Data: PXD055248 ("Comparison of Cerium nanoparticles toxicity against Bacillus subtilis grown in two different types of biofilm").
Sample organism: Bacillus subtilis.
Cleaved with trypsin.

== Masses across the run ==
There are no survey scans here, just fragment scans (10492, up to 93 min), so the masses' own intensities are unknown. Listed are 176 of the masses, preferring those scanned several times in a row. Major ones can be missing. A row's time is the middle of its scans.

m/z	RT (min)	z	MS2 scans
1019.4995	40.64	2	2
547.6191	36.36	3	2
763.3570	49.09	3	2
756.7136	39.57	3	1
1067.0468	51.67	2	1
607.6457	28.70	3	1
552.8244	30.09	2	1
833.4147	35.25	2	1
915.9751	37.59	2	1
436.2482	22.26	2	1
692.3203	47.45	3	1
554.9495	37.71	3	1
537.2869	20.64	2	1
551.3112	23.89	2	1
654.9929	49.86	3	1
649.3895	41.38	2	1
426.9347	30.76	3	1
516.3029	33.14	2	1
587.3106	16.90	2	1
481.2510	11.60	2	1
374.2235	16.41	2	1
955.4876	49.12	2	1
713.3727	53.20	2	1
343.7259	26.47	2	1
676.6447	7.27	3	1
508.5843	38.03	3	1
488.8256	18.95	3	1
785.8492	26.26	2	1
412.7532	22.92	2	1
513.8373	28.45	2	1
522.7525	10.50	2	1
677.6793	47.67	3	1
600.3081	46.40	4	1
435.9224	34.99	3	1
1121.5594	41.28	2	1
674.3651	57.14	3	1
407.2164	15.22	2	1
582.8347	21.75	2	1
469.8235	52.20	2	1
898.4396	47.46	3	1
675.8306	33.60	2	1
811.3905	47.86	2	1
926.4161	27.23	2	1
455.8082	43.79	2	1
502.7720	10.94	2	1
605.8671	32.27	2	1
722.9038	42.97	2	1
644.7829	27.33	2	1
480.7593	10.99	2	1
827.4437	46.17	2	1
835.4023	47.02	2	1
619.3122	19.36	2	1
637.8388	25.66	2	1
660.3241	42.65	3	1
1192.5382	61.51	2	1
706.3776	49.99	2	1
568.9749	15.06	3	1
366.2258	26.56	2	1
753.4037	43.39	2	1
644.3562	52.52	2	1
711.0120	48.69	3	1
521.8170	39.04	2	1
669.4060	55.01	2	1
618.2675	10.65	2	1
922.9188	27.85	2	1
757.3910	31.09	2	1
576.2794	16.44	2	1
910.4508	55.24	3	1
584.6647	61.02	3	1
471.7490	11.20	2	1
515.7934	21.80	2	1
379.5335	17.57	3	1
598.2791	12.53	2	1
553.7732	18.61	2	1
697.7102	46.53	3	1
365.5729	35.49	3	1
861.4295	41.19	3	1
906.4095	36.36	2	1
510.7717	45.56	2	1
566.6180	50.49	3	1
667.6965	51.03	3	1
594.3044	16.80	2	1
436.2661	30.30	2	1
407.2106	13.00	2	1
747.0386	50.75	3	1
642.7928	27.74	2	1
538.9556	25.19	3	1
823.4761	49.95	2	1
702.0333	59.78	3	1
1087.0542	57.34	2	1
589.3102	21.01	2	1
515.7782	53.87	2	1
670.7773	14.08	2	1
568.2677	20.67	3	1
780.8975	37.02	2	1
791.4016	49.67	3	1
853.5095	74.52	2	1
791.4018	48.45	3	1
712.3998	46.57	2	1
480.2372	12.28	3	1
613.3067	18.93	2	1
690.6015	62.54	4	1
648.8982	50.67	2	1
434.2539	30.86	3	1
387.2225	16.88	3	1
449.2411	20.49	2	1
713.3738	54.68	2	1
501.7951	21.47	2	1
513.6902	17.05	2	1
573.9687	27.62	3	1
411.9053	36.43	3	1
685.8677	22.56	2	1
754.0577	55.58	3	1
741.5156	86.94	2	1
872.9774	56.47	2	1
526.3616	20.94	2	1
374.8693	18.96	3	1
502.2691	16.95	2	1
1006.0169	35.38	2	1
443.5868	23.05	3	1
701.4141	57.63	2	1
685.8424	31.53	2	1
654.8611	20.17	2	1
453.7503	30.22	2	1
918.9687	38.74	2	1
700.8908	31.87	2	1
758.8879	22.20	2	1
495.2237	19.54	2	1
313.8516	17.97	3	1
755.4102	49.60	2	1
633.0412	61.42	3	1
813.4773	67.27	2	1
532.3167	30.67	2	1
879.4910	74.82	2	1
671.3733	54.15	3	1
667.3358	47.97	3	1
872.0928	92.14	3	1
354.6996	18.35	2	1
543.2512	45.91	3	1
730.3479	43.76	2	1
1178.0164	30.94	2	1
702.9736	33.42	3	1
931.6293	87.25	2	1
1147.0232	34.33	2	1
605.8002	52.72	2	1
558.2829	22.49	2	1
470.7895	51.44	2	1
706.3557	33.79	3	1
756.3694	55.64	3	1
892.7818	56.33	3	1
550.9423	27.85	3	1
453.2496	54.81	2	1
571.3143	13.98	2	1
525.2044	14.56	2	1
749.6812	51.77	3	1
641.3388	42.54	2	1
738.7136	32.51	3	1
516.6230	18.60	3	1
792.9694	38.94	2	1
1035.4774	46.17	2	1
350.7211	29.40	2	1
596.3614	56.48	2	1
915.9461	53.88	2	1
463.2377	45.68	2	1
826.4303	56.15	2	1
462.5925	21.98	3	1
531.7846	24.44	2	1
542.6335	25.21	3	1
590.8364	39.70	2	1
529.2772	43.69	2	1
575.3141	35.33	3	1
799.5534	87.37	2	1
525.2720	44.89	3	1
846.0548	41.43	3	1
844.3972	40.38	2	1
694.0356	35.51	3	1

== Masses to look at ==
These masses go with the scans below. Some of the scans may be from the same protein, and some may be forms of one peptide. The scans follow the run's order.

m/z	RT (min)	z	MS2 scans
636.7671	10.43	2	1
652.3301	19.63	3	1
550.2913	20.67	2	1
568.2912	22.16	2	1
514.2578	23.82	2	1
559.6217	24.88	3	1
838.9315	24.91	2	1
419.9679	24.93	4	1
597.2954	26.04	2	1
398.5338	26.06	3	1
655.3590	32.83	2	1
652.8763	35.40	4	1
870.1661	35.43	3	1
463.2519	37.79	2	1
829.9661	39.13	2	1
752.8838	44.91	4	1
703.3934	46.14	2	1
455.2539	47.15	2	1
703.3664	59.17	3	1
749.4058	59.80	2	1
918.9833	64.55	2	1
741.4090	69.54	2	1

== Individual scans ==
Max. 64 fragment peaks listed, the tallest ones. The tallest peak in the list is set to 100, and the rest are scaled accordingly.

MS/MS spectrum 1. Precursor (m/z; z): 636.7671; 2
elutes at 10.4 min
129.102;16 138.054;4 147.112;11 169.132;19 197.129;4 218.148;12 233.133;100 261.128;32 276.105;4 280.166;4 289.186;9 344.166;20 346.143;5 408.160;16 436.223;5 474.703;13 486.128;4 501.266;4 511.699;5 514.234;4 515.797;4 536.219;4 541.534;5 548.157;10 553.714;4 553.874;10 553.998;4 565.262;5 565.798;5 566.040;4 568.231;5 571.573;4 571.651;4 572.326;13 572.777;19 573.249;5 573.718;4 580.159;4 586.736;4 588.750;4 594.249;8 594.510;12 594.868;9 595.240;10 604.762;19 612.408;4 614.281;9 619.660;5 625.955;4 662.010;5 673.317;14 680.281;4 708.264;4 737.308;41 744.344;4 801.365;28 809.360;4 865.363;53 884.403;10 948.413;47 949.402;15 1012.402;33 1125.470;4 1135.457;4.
Ions assigned: 147.11 y1; 218.15 y2; 289.19 y3; 436.22 y4; 565.26 y5; 680.28 y6; 737.31 y7; 865.36 y9; 408.16 b3; 536.22 b5; 708.26 b7; 129.10 y1-H2O; 501.27 y5-CH4SO; 744.34 y8-CH4SO; 801.37 y9-CH4SO; 604.76 precursor-CH4SO^2+
Match: MLM(+31.99)GAGDEM(+15.99)AAK
Assignment confidence: likely, 75%
Alternative assignments: M(+31.99)LMGAGDEM(+15.99)AAK (long shot, 15%)
Source protein: Acetyl-coenzyme A synthetase (acsA, P39062)

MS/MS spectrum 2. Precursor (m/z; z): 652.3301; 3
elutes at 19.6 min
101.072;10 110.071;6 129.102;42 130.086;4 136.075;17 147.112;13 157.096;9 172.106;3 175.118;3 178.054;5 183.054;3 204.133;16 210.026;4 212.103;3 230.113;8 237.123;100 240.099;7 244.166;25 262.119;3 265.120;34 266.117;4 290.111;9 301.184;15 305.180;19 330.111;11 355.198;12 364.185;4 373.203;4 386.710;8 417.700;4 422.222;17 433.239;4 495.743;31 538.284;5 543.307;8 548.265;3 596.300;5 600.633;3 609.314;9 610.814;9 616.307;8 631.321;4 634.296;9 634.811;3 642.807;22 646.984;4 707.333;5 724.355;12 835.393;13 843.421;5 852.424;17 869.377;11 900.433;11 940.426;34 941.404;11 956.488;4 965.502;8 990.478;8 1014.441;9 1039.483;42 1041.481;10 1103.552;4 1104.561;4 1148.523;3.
Ions assigned: 147.11 y1; 204.13 y2; 305.18 y3; 433.24 y4; 596.30 y5; 724.36 y6; 852.42 y7; 965.50 y8; 157.10 b2; 386.71 b7^2+; 422.22 b8^2+; 990.48 b9; 495.74 b9^2+; 1103.55 b10; 616.31 b11^2+; 130.09 y1-NH3; 707.33 y6-NH3; 835.39 y7-NH3; 417.70 y7-H2O^2+; 548.27 y9-NH3^2+; 129.10 a2; 101.07 imm. Q; 110.07 imm. H; 136.08 imm. Y; 1104.56 b10 isotope
Match: GVLHVHEAM(+15.99)IQQYQTGK
Assignment confidence: near certain, 99%
Source protein: Acetyl-coenzyme A synthetase (acsA, P39062)

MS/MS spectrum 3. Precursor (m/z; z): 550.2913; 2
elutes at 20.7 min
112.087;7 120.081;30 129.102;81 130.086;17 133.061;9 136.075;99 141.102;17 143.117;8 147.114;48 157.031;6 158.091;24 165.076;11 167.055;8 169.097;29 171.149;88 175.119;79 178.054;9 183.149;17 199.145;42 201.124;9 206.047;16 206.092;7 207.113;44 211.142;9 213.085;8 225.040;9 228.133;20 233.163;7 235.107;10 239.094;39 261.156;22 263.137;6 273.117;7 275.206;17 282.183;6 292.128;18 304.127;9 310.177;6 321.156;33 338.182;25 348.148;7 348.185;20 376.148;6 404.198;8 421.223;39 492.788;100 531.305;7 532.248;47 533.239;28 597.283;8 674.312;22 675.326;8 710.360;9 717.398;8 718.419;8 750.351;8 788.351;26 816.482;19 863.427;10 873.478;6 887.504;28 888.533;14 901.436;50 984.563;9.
Ions assigned: 147.11 y1; 261.16 y2; 348.19 y3; 674.31 y5; 788.35 y6; 901.44 y7; 199.15 b2; 129.10 y1-H2O; 130.09 y1-NH3; 171.15 a2; 136.08 imm. Y
Match: VVINYYSNK
Assignment confidence: near certain, 99%
Source protein: Glucose 1-dehydrogenase (gdh, P12310)

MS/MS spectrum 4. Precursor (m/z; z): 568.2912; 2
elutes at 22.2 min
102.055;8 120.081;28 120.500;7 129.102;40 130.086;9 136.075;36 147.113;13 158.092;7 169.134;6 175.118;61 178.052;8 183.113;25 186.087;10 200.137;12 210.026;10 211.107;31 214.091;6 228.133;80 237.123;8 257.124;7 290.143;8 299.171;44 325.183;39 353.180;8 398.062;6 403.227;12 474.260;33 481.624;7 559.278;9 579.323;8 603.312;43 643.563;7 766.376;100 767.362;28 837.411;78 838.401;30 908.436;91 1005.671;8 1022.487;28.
Ions assigned: 175.12 y1; 290.14 y2; 403.23 y3; 474.26 y4; 603.31 y5; 766.38 y6; 837.41 y7; 908.44 y8; 1022.49 y9; 228.13 b2; 299.17 b3; 158.09 y1-NH3; 211.11 b2-NH3; 353.18 b4-NH3; 200.14 a2; 559.28 precursor-H2O^2+; 186.09 int NA; 257.12 int NAA; 102.06 imm. E; 136.08 imm. Y
Match: LNAAYEAIDR
Assignment confidence: near certain, 99%
Source protein: Acetyl-coenzyme A synthetase (acsA, P39062)

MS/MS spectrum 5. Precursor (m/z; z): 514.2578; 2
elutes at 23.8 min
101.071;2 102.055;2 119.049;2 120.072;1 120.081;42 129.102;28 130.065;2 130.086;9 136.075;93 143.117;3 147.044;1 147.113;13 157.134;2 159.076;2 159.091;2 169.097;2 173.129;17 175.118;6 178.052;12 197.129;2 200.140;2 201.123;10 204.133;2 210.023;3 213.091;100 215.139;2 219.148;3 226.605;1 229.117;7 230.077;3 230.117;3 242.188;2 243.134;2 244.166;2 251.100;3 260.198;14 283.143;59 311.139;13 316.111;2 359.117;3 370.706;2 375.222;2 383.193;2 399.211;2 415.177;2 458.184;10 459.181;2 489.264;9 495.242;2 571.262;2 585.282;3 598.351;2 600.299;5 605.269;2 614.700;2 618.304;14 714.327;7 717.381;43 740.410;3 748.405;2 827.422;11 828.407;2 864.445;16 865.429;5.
Ions assigned: 147.11 y1; 260.20 y2; 375.22 y3; 489.26 y4; 618.30 y5; 717.38 y6; 864.45 y7; 311.14 b2; 129.10 y1-H2O; 130.09 y1-NH3; 242.19 y2-H2O; 600.30 y5-H2O; 283.14 a2; 201.12 int VE-CO; 229.12 int VE; 230.08 int ND; 359.12 int END; 102.06 imm. E; 120.08 imm. F; 136.08 imm. Y
Match: YFVENDIK
Assignment confidence: near certain, 99%
Source protein: Glucose 1-dehydrogenase (gdh, P12310)

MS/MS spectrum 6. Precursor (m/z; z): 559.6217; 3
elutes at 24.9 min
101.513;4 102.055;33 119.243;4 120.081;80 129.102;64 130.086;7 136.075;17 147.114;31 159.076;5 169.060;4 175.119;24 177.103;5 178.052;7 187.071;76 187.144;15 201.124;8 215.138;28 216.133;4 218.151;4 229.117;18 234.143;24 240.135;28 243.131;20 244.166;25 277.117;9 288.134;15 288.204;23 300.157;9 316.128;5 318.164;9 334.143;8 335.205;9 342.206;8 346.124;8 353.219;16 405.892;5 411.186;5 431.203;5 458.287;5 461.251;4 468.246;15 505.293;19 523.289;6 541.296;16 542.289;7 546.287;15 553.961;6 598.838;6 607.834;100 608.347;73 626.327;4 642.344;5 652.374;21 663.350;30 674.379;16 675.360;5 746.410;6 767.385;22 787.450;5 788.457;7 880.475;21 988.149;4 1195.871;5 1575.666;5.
Ions assigned: 175.12 y1; 288.20 y2; 546.29 y4; 674.38 y5; 458.29 y7^2+; 607.83 y10^2+; 187.07 b2; 334.14 b3; 598.84 y10-H2O^2+; 663.35 y11-H2O^2+; 169.06 b2-H2O; 316.13 b3-H2O; 102.06 a1; 159.08 a2; 541.30 int PSDKL; 120.08 imm. F
Match: EGFEPSDKLKEEIR
Assignment confidence: near certain, 99%
Source protein: Acetyl-coenzyme A synthetase (acsA, P39062)

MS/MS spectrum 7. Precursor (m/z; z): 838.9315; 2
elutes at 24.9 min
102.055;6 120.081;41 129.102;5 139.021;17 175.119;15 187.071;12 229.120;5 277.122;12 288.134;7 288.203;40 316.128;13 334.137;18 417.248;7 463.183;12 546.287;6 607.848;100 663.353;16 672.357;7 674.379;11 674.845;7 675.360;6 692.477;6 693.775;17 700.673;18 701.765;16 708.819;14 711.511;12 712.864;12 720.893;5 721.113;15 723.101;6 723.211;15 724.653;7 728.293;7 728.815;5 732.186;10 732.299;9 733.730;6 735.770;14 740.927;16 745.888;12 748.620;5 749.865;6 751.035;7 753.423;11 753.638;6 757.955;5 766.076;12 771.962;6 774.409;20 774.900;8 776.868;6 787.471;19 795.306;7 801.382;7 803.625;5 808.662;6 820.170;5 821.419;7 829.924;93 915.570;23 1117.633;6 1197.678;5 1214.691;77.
Same neutral mass as scan 6, at another charge and at about the same time. Shared peaks include scan 6's b2, b3, y1, y2, y4, y5 and y10^2+.
Ions assigned: 175.12 y1; 288.20 y2; 417.25 y3; 546.29 y4; 674.38 y5; 787.47 y6; 915.57 y7; 1117.63 y9; 1214.69 y10; 607.85 y10^2+; 672.36 y11^2+; 745.89 y12^2+; 774.41 y13^2+; 187.07 b2; 334.14 b3; 463.18 b4; 663.35 y11-H2O^2+; 316.13 b3-H2O; 102.06 a1; 829.92 precursor-H2O^2+; 120.08 imm. F
Match: EGFEPSDKLKEEIR
Assignment confidence: near certain, 99%
Source protein: Acetyl-coenzyme A synthetase (acsA, P39062)

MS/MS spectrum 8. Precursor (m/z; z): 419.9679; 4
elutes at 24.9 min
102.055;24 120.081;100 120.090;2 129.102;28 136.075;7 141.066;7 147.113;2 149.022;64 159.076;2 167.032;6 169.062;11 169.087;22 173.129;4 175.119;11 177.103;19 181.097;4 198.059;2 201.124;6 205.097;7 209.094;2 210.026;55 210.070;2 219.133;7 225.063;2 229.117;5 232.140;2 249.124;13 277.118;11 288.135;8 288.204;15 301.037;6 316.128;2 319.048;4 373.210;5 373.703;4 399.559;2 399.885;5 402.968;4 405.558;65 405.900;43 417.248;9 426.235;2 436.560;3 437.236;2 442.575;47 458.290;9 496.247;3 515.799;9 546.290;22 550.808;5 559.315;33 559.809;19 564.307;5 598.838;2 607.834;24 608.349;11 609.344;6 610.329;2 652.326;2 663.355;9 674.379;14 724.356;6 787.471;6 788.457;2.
Same neutral mass as scan 6, in a different charge state and at about the same time. Recurring here: scan 6's y1, y2, y4, y5, y7^2+ and y10^2+.
Ions assigned: 175.12 y1; 288.20 y2; 417.25 y3; 546.29 y4; 674.38 y5; 787.47 y6; 458.29 y7^2+; 515.80 y8^2+; 559.32 y9^2+; 373.21 y9^3+; 607.83 y10^2+; 405.56 y10^3+; 550.81 y9-NH3^2+; 598.84 y10-H2O^2+; 663.36 y11-H2O^2+; 169.06 b2-H2O; 316.13 b3-H2O; 102.06 a1; 159.08 a2; 177.10 int GF-CO; 205.10 int GF; 249.12 int FE-CO; 277.12 int FE; 120.08 imm. F
Match: EGFEPSDKLKEEIR
Assignment confidence: near certain, 99%
Source protein: Acetyl-coenzyme A synthetase (acsA, P39062)

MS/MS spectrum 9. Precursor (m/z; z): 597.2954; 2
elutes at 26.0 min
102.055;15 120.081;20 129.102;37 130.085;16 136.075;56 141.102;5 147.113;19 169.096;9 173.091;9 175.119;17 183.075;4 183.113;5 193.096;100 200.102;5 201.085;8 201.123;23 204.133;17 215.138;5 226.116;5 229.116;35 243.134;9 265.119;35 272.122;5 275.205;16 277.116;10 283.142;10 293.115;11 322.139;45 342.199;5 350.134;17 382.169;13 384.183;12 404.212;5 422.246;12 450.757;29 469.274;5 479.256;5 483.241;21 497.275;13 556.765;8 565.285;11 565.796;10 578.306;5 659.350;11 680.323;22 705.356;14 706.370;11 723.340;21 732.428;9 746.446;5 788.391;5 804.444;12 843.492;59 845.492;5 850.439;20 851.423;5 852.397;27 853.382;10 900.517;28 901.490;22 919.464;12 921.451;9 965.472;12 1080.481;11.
Ions assigned: 147.11 y1; 275.21 y2; 723.34 y5; 852.40 y6; 965.47 y7; 483.24 y7^2+; 1080.48 y8; 229.12 b2; 342.20 b3; 129.10 y1-H2O; 130.09 y1-NH3; 659.35 y5-CH4SO; 788.39 y6-CH4SO; 201.12 a2; 102.06 imm. E
Match: LDIEWM(+15.99)DKK
Assignment confidence: near certain, 98%
Source protein: Acetyl-coenzyme A synthetase (acsA, P39062)

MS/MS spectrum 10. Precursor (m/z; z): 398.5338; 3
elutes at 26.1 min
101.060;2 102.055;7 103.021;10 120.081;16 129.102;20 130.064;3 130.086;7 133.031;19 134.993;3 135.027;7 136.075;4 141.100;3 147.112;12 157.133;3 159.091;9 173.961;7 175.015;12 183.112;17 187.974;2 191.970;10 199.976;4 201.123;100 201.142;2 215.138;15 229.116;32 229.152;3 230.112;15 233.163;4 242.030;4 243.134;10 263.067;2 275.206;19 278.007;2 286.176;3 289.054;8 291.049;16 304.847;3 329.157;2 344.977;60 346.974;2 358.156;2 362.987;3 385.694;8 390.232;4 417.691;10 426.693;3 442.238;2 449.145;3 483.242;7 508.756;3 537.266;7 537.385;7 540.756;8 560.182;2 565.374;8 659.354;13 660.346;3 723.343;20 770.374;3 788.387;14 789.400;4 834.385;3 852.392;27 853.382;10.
The same neutral mass as scan 9, in a different charge state and at about the same time. Shared peaks include that scan's b2, y1, y2, y5, y6 and y7^2+.
Ions assigned: 147.11 y1; 275.21 y2; 390.23 y3; 537.27 y4; 723.34 y5; 852.39 y6; 426.69 y6^2+; 483.24 y7^2+; 540.76 y8^2+; 229.12 b2; 129.10 y1-H2O; 130.09 y1-NH3; 788.39 y6-CH4SO; 834.39 y6-H2O; 417.69 y6-H2O^2+; 201.12 a2; 215.14 int IE-CO; 243.13 int IE; 263.07 int M(+15.99)D; 358.16 int DIE; 449.15 int WM(+15.99)D; 102.06 imm. E; 159.09 imm. W
Match: LDIEWM(+15.99)DKK
Assignment confidence: near certain, 99%
Source protein: Acetyl-coenzyme A synthetase (acsA, P39062)

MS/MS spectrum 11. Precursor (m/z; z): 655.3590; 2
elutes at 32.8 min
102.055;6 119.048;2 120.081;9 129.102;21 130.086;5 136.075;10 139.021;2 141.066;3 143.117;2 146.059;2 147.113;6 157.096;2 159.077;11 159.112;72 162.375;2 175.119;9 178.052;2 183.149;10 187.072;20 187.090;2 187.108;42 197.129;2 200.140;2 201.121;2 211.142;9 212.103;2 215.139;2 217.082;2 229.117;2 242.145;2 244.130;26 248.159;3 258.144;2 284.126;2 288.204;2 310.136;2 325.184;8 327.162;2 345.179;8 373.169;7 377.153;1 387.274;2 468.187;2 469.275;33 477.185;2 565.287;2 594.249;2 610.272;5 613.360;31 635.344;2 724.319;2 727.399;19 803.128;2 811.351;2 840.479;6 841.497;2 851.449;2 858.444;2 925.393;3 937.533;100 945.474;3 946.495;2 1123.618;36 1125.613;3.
Ions assigned: 175.12 y1; 288.20 y2; 387.27 y3; 613.36 y5; 727.40 y6; 840.48 y7; 937.53 y8; 469.28 y8^2+; 1123.62 y10; 187.11 b2; 244.13 b3; 373.17 b4; 565.29 b6-H2O; 159.11 a2; 129.10 int VG-CO; 157.10 int VG; 159.08 int GE-CO; 183.15 int PL-CO; 187.07 int GE; 201.12 int EV-CO; 211.14 int PL; 212.10 int NP; 229.12 int EV; 325.18 int PLN; 102.06 imm. E
Match: SVGEPLNPEVIR
Assignment confidence: near certain, 99%
Source protein: Acetyl-coenzyme A synthetase (acsA, P39062)

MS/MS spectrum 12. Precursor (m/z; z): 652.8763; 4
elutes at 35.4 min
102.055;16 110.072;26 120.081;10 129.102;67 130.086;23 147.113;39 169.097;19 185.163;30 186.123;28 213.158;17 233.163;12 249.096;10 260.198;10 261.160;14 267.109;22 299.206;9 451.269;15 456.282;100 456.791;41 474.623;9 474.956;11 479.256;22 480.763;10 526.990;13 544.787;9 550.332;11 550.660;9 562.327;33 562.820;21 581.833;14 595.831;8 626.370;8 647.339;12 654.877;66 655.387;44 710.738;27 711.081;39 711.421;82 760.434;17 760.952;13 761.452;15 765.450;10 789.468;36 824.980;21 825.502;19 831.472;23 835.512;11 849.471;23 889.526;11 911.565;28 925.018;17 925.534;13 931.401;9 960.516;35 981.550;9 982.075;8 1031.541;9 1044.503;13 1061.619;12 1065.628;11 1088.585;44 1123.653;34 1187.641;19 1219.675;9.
Ions assigned: 147.11 y1; 260.20 y2; 911.57 y8; 456.28 y8^2+; 1123.65 y10; 562.33 y10^2+; 626.37 y11^2+; 654.88 y12^2+; 711.42 y13^2+; 474.62 y13^3+; 760.95 y14^2+; 789.47 y15^2+; 824.98 y16^2+; 550.33 y16^3+; 889.53 y17^2+; 925.02 y18^2+; 1065.63 y21^2+; 710.74 y21^3+; 213.16 b2; 479.26 b4; 647.34 b6; 760.43 b7; 831.47 b8; 960.52 b9; 480.76 b9^2+; 1031.54 b10; 1088.59 b11; 544.79 b11^2+; 1187.64 b12; 849.47 b17^2+; 129.10 y1-H2O; 130.09 y1-NH3; 185.16 a2; 451.27 a4; 169.10 int PA; 186.12 int GK; 249.10 int EH-H2O; 267.11 int EH; 299.21 int IGK; 102.06 imm. E; 110.07 imm. H; 474.96 y13^3+ isotope; 761.45 y14^2+ isotope
Match: LVEHPAIAEAGVIGKPDPVRGEIIK
Assignment confidence: near certain, 99%
Source protein: Acetyl-coenzyme A synthetase (acsA, P39062)

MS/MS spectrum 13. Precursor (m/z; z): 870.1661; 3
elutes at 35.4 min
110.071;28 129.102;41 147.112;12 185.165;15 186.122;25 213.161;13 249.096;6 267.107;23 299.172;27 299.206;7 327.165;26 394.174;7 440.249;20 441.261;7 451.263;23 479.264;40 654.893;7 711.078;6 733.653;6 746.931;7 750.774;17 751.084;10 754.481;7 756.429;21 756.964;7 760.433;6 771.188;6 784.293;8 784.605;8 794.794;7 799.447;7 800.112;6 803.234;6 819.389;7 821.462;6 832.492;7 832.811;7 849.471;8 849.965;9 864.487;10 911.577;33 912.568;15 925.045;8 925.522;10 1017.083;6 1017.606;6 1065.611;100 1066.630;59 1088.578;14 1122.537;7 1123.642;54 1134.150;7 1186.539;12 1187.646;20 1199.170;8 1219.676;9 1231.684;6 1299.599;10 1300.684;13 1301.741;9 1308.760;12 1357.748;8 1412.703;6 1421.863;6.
Same neutral mass as scan 12, in a different charge state and at about the same time. The peaks in common include that scan's b11, b12, b17^2+, y1, y8, y10, y12^2+ and y21^2+.
Ions assigned: 147.11 y1; 911.58 y8; 1123.64 y10; 1308.76 y12; 654.89 y12^2+; 1421.86 y13; 925.05 y18^2+; 1017.08 y20^2+; 1065.61 y21^2+; 1134.15 y22^2+; 799.45 y23^3+; 213.16 b2; 479.26 b4; 760.43 b7; 1088.58 b11; 1187.65 b12; 1357.75 b14; 849.47 b17^2+; 1231.68 b24^2+; 129.10 y1-H2O; 185.17 a2; 864.49 precursor-NH3^3+; 299.21 int IGK; 110.07 imm. H
Match: LVEHPAIAEAGVIGKPDPVRGEIIK
Assignment confidence: near certain, 99%
Source protein: Acetyl-coenzyme A synthetase (acsA, P39062)

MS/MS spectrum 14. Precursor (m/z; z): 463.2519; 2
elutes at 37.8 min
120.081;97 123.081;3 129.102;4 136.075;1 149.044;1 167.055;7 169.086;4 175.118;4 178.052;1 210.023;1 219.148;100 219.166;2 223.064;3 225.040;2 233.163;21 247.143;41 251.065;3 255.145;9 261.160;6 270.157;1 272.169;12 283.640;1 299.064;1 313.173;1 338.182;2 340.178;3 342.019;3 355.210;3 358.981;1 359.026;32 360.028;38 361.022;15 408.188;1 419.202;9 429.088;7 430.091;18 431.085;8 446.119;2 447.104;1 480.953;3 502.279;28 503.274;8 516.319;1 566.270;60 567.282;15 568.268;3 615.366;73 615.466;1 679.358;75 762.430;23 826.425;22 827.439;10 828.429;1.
Ions assigned: 175.12 y1; 272.17 y2; 419.20 y3; 566.27 y4; 283.64 y4^2+; 679.36 y5; 340.18 y5^2+; 826.43 y6; 247.14 b2; 255.15 y2-NH3; 762.43 y6-CH4SO; 219.15 a2; 233.16 int FI-CO; 261.16 int FI; 120.08 imm. F
Match: VFIFM(+15.99)PR
Assignment confidence: near certain, 99%
Source protein: Acetyl-coenzyme A synthetase (acsA, P39062)

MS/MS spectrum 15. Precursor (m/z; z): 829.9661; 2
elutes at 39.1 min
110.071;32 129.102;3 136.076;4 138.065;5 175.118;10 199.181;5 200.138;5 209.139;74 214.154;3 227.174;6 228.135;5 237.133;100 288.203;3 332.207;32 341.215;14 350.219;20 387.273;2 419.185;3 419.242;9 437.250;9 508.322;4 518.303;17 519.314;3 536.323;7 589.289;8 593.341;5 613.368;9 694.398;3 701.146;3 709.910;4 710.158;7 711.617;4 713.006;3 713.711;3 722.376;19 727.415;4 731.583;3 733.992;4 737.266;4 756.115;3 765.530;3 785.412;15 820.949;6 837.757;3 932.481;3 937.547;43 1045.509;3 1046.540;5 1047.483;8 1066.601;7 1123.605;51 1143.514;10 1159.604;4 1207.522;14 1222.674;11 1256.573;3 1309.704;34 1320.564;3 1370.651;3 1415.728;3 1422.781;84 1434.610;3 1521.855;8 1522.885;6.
Against scan 11, this peptide measures about 349.21 Da heavier. Recurring here: that scan's y1, y2, y3, y5, y6, y8 and y10. Moved by the same mass: scan 11's b2 to 536.32 (b5 here), b3 to 593.34 (b6 here), b4 to 722.38 (b7 here).
Ions assigned: 175.12 y1; 288.20 y2; 387.27 y3; 613.37 y5; 727.42 y6; 937.55 y8; 1066.60 y9; 1123.61 y10; 1222.67 y11; 1309.70 y12; 1422.78 y13; 1521.86 y14; 237.13 b2; 350.22 b3; 437.25 b4; 536.32 b5; 593.34 b6; 722.38 b7; 332.21 b3-H2O; 419.24 b4-H2O; 518.30 b5-H2O; 209.14 a2; 508.32 a5; 820.95 precursor-H2O^2+; 200.14 int LN-CO; 228.14 int LN; 110.07 imm. H
Match: HVLSVGEPLNPEVIR
Assignment confidence: near certain, 99%
Source protein: Acetyl-coenzyme A synthetase (acsA, P39062)
Probably mixed in: ILNIC(+57.02)DM(+15.99)PVGIEDR (2+), giving 227.17 b2; 341.22 b3; 419.19 y3; 785.41 y7; 1047.48 y9

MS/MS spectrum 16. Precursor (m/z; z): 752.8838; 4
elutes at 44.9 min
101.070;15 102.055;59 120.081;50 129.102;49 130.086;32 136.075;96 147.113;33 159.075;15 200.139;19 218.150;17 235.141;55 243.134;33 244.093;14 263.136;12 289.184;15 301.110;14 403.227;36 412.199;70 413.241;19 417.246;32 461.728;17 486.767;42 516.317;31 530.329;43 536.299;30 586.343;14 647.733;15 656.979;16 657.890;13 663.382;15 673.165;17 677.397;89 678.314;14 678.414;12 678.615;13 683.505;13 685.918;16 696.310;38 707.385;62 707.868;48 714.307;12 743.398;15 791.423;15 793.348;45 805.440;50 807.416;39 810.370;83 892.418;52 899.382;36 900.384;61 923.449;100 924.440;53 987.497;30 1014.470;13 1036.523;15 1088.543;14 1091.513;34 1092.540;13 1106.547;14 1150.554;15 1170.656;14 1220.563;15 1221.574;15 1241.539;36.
Ions assigned: 147.11 y1; 218.15 y2; 289.18 y3; 696.31 y6; 810.37 y7; 923.45 y8; 1036.52 y9; 1150.55 y10; 1092.54 y21^2+; 413.24 b7^2+; 486.77 b8^2+; 536.30 b9^2+; 1170.66 b10; 707.39 b13^2+; 807.42 b15^2+; 129.10 y1-H2O; 130.09 y1-NH3; 200.14 y2-H2O; 678.31 y6-H2O; 793.35 y7-NH3; 244.09 int GGE; 101.07 imm. Q; 102.06 imm. E; 120.08 imm. F; 136.08 imm. Y
Match: LPHLQHVFVVGGEAESGTNIINYDEAAK
Assignment confidence: near certain, 99%
Source protein: Acetyl-coenzyme A synthetase (acsA, P39062)

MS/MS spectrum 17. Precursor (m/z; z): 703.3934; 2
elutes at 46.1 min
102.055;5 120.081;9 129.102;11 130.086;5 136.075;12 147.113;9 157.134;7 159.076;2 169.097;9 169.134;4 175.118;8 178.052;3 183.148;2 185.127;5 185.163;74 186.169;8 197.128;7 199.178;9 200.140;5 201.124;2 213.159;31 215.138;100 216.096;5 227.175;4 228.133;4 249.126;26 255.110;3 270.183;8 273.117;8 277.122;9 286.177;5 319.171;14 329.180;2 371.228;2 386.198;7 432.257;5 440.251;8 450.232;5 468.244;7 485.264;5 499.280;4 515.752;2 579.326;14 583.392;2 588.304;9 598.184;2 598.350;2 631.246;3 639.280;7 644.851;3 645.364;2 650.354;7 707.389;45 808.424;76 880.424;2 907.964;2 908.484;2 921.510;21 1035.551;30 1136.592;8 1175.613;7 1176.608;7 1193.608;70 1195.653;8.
Ions assigned: 175.12 y1; 319.17 y3; 432.26 y4; 579.33 y5; 650.35 y6; 707.39 y7; 808.42 y8; 921.51 y9; 1035.55 y10; 1136.59 y11; 1193.61 y12; 213.16 b2; 270.18 b3; 371.23 b4; 485.26 b5; 598.35 b6; 1175.61 y12-H2O; 1176.61 y12-NH3; 588.30 y12-H2O^2+; 644.85 y13-H2O^2+; 468.24 b5-NH3; 185.16 a2; 159.08 int GT; 197.13 int LT-H2O; 200.14 int NL-CO; 215.14 int LT; 216.10 int TN; 228.13 int NL; 273.12 int GTN; 329.18 int TNL; 386.20 int IGTN; 120.08 imm. F
Match: VIGTNLTGAFLGSR
Assignment confidence: near certain, 99%
Source protein: Glucose 1-dehydrogenase (gdh, P12310)

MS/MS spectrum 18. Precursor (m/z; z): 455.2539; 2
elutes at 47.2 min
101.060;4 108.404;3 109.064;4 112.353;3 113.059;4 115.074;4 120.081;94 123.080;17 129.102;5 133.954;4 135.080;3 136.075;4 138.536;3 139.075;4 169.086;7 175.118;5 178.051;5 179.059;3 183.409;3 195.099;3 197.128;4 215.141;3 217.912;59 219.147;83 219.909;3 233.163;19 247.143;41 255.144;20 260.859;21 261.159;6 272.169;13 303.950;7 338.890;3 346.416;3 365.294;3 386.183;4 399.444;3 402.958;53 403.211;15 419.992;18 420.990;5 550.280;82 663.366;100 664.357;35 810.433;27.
Relative to scan 14, the neutral mass is about 16.00 Da lighter. Shared peaks include scan 14's b2, y1 and y2. Moved by the same mass: that scan's y3 to 403.21, y4 to 550.28, y5 to 663.37, y6 to 810.43.
Ions assigned: 175.12 y1; 272.17 y2; 403.21 y3; 550.28 y4; 663.37 y5; 810.43 y6; 247.14 b2; 255.14 y2-NH3; 386.18 y3-NH3; 219.15 a2; 233.16 int FI-CO; 261.16 int FI; 120.08 imm. F
Match: VFIFMPR
Assignment confidence: near certain, 99%
Source protein: Acetyl-coenzyme A synthetase (acsA, P39062)

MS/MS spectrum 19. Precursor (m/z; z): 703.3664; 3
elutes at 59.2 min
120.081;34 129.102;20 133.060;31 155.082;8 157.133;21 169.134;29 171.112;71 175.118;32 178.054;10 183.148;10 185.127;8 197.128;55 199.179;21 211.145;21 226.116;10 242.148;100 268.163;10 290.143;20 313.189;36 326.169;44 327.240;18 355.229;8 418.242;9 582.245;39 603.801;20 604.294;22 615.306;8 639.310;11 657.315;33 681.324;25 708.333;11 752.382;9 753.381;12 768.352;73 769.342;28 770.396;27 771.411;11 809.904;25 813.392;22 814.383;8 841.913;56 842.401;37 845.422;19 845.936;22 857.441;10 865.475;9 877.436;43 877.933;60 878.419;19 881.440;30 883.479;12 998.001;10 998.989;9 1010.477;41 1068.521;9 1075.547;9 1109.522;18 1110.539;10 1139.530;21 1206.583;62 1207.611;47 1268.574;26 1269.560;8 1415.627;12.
Ions assigned: 175.12 y1; 290.14 y2; 418.24 y3; 1068.52 y9; 1139.53 y10; 1268.57 y11; 708.33 y12^2+; 813.39 y14^2+; 841.91 y15^2+; 877.44 y16^2+; 998.00 y19^2+; 171.11 b2; 242.15 b3; 355.23 b4; 857.44 y8-CH4SO; 1075.55 y10-CH4SO; 327.24 a4; 226.12 int AGP; 268.16 int GPL; 120.08 imm. F; 877.93 y16^2+ isotope
Match: IGAIAGPLFEAFM(+15.99)EGAVKDR
Assignment confidence: near certain, 99%
Source protein: Acetyl-coenzyme A synthetase (acsA, P39062)

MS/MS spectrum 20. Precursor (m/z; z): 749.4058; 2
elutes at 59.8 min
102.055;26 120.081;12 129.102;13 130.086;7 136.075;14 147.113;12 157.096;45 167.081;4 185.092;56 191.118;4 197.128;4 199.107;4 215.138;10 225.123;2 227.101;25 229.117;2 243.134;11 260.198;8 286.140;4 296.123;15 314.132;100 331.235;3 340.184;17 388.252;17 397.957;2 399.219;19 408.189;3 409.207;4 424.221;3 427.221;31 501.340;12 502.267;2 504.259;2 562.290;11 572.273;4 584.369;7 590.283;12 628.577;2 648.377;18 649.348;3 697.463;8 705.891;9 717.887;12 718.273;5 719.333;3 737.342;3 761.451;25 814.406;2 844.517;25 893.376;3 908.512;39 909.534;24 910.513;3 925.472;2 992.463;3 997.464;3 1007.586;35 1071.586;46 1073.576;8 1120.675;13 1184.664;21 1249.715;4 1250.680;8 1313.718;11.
Ions assigned: 147.11 y1; 260.20 y2; 331.24 y3; 388.25 y4; 501.34 y5; 648.38 y6; 761.45 y7; 908.51 y8; 1071.59 y9; 1184.66 y10; 1313.72 y11; 705.89 y12^2+; 185.09 b2; 314.13 b3; 427.22 b4; 590.28 b5; 737.34 b6; 997.46 b8; 129.10 y1-H2O; 130.09 y1-NH3; 697.46 y7-CH4SO; 1007.59 y9-CH4SO; 1120.68 y10-CH4SO; 1249.72 y11-CH4SO; 167.08 b2-H2O; 296.12 b3-H2O; 409.21 b4-H2O; 572.27 b5-H2O; 719.33 b6-H2O; 157.10 a2; 286.14 a3; 562.29 a5; 199.11 int PE-CO; 215.14 int EL-CO; 225.12 int EL-H2O; 227.10 int PE; 243.13 int EL; 340.18 int PEL; 424.22 int LYF; 102.06 imm. E; 120.08 imm. F; 136.08 imm. Y
Match: SPELYFIM(+15.99)LGAIK
Assignment confidence: near certain, 99%
Source protein: Acetyl-coenzyme A synthetase (acsA, P39062)

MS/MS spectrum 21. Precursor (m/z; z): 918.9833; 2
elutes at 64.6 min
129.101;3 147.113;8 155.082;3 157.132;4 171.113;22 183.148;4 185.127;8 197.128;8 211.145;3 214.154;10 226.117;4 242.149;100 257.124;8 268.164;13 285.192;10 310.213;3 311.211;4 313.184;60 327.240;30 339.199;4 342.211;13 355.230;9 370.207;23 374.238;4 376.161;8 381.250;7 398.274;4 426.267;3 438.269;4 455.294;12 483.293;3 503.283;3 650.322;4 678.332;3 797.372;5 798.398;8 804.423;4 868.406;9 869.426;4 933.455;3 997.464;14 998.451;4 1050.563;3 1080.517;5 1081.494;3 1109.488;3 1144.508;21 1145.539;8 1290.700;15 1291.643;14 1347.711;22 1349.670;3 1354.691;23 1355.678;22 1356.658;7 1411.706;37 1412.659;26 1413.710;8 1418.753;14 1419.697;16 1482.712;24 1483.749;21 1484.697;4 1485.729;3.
Against scan 19, the neutral mass is about 271.13 Da lighter. Shared peaks include that scan's b2, b3 and b4. Moved by the same mass: that scan's y3 to 147.11 (y1 here), y11 to 997.46 (y9 here).
Ions assigned: 147.11 y1; 374.24 y4; 503.28 y5; 650.32 y6; 797.37 y7; 997.46 y9; 1354.69 y12; 1411.71 y13; 1482.71 y14; 798.40 y15^2+; 171.11 b2; 242.15 b3; 355.23 b4; 426.27 b5; 483.29 b6; 129.10 y1-H2O; 804.42 y8-CH4SO; 214.15 a3; 327.24 a4; 398.27 a5; 455.29 a6; 226.12 int AGP; 268.16 int GPL; 313.18 int GAIA
Match: IGAIAGPLFEAFM(+15.99)EGAVK
Assignment confidence: near certain, 99%
Source protein: Acetyl-coenzyme A synthetase (acsA, P39062)

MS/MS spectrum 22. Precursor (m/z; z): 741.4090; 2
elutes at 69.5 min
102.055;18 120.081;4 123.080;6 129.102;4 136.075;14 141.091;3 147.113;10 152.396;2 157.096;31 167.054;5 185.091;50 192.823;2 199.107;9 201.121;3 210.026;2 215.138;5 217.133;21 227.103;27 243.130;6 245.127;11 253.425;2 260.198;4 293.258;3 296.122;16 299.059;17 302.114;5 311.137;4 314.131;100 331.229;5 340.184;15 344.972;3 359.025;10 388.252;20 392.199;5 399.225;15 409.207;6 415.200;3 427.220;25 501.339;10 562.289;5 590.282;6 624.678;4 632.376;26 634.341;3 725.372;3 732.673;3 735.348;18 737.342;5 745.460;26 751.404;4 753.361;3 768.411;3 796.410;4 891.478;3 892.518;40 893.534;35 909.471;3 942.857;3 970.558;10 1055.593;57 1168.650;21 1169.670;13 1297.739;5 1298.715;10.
Against scan 20, this peptide measures about 15.99 Da lighter. The peaks in common include that scan's b4, b5, b6, y1, y2, y3, y4 and y5. Shifted by that mass: scan 20's y6 to 632.38, y7 to 745.46, y8 to 892.52, y9 to 1055.59, y11 to 1297.74.
Ions assigned: 147.11 y1; 260.20 y2; 331.23 y3; 388.25 y4; 501.34 y5; 632.38 y6; 745.46 y7; 892.52 y8; 1055.59 y9; 1297.74 y11; 185.09 b2; 314.13 b3; 427.22 b4; 590.28 b5; 737.34 b6; 129.10 y1-H2O; 296.12 b3-H2O; 409.21 b4-H2O; 157.10 a2; 399.23 a4; 562.29 a5; 199.11 int PE-CO; 227.10 int PE; 311.14 int YF; 340.18 int PEL; 392.20 int FIM; 102.06 imm. E; 120.08 imm. F; 136.08 imm. Y
Match: SPELYFIMLGAIK
Assignment confidence: near certain, 99%
Source protein: Acetyl-coenzyme A synthetase (acsA, P39062)

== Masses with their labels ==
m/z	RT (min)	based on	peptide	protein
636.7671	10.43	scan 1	MLM(+31.99)GAGDEM(+15.99)AAK (site uncertain)	acsA
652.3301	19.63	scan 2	GVLHVHEAM(+15.99)IQQYQTGK	acsA
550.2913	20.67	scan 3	VVINYYSNK	gdh
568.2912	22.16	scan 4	LNAAYEAIDR	acsA
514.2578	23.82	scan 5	YFVENDIK	gdh
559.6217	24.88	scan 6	EGFEPSDKLKEEIR	acsA
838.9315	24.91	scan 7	EGFEPSDKLKEEIR	acsA
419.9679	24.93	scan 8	EGFEPSDKLKEEIR	acsA
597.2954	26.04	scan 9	LDIEWM(+15.99)DKK	acsA
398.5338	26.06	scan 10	LDIEWM(+15.99)DKK	acsA
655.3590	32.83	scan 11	SVGEPLNPEVIR	acsA
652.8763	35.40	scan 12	LVEHPAIAEAGVIGKPDPVRGEIIK	acsA
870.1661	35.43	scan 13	LVEHPAIAEAGVIGKPDPVRGEIIK	acsA
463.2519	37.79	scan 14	VFIFM(+15.99)PR	acsA
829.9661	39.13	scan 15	HVLSVGEPLNPEVIR	acsA
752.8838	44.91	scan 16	LPHLQHVFVVGGEAESGTNIINYDEAAK	acsA
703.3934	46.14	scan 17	VIGTNLTGAFLGSR	gdh
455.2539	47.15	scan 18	VFIFMPR	acsA
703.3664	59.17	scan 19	IGAIAGPLFEAFM(+15.99)EGAVKDR	acsA
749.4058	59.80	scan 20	SPELYFIM(+15.99)LGAIK	acsA
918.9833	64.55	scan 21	IGAIAGPLFEAFM(+15.99)EGAVK	acsA
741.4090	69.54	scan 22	SPELYFIMLGAIK	acsA

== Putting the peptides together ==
- Scans 1, 2, 4, 6, 7, 8, 9, 10, 11, 12, 13, 14, 15, 16, 18, 19, 20, 21 and 22: 13 peptides of Acetyl-coenzyme A synthetase (acsA, P39062). These scans cover residues 42-51, 102-141, 165-192, 198-206, 223-239, 309-320, 328-342, 476-500 and 507-520 of its 572 residues.
- Scans 3, 5 and 17: 3 peptides of Glucose 1-dehydrogenase (gdh, P12310). These scans cover residues 34-42, 112-125 and 130-137 of its 261 residues.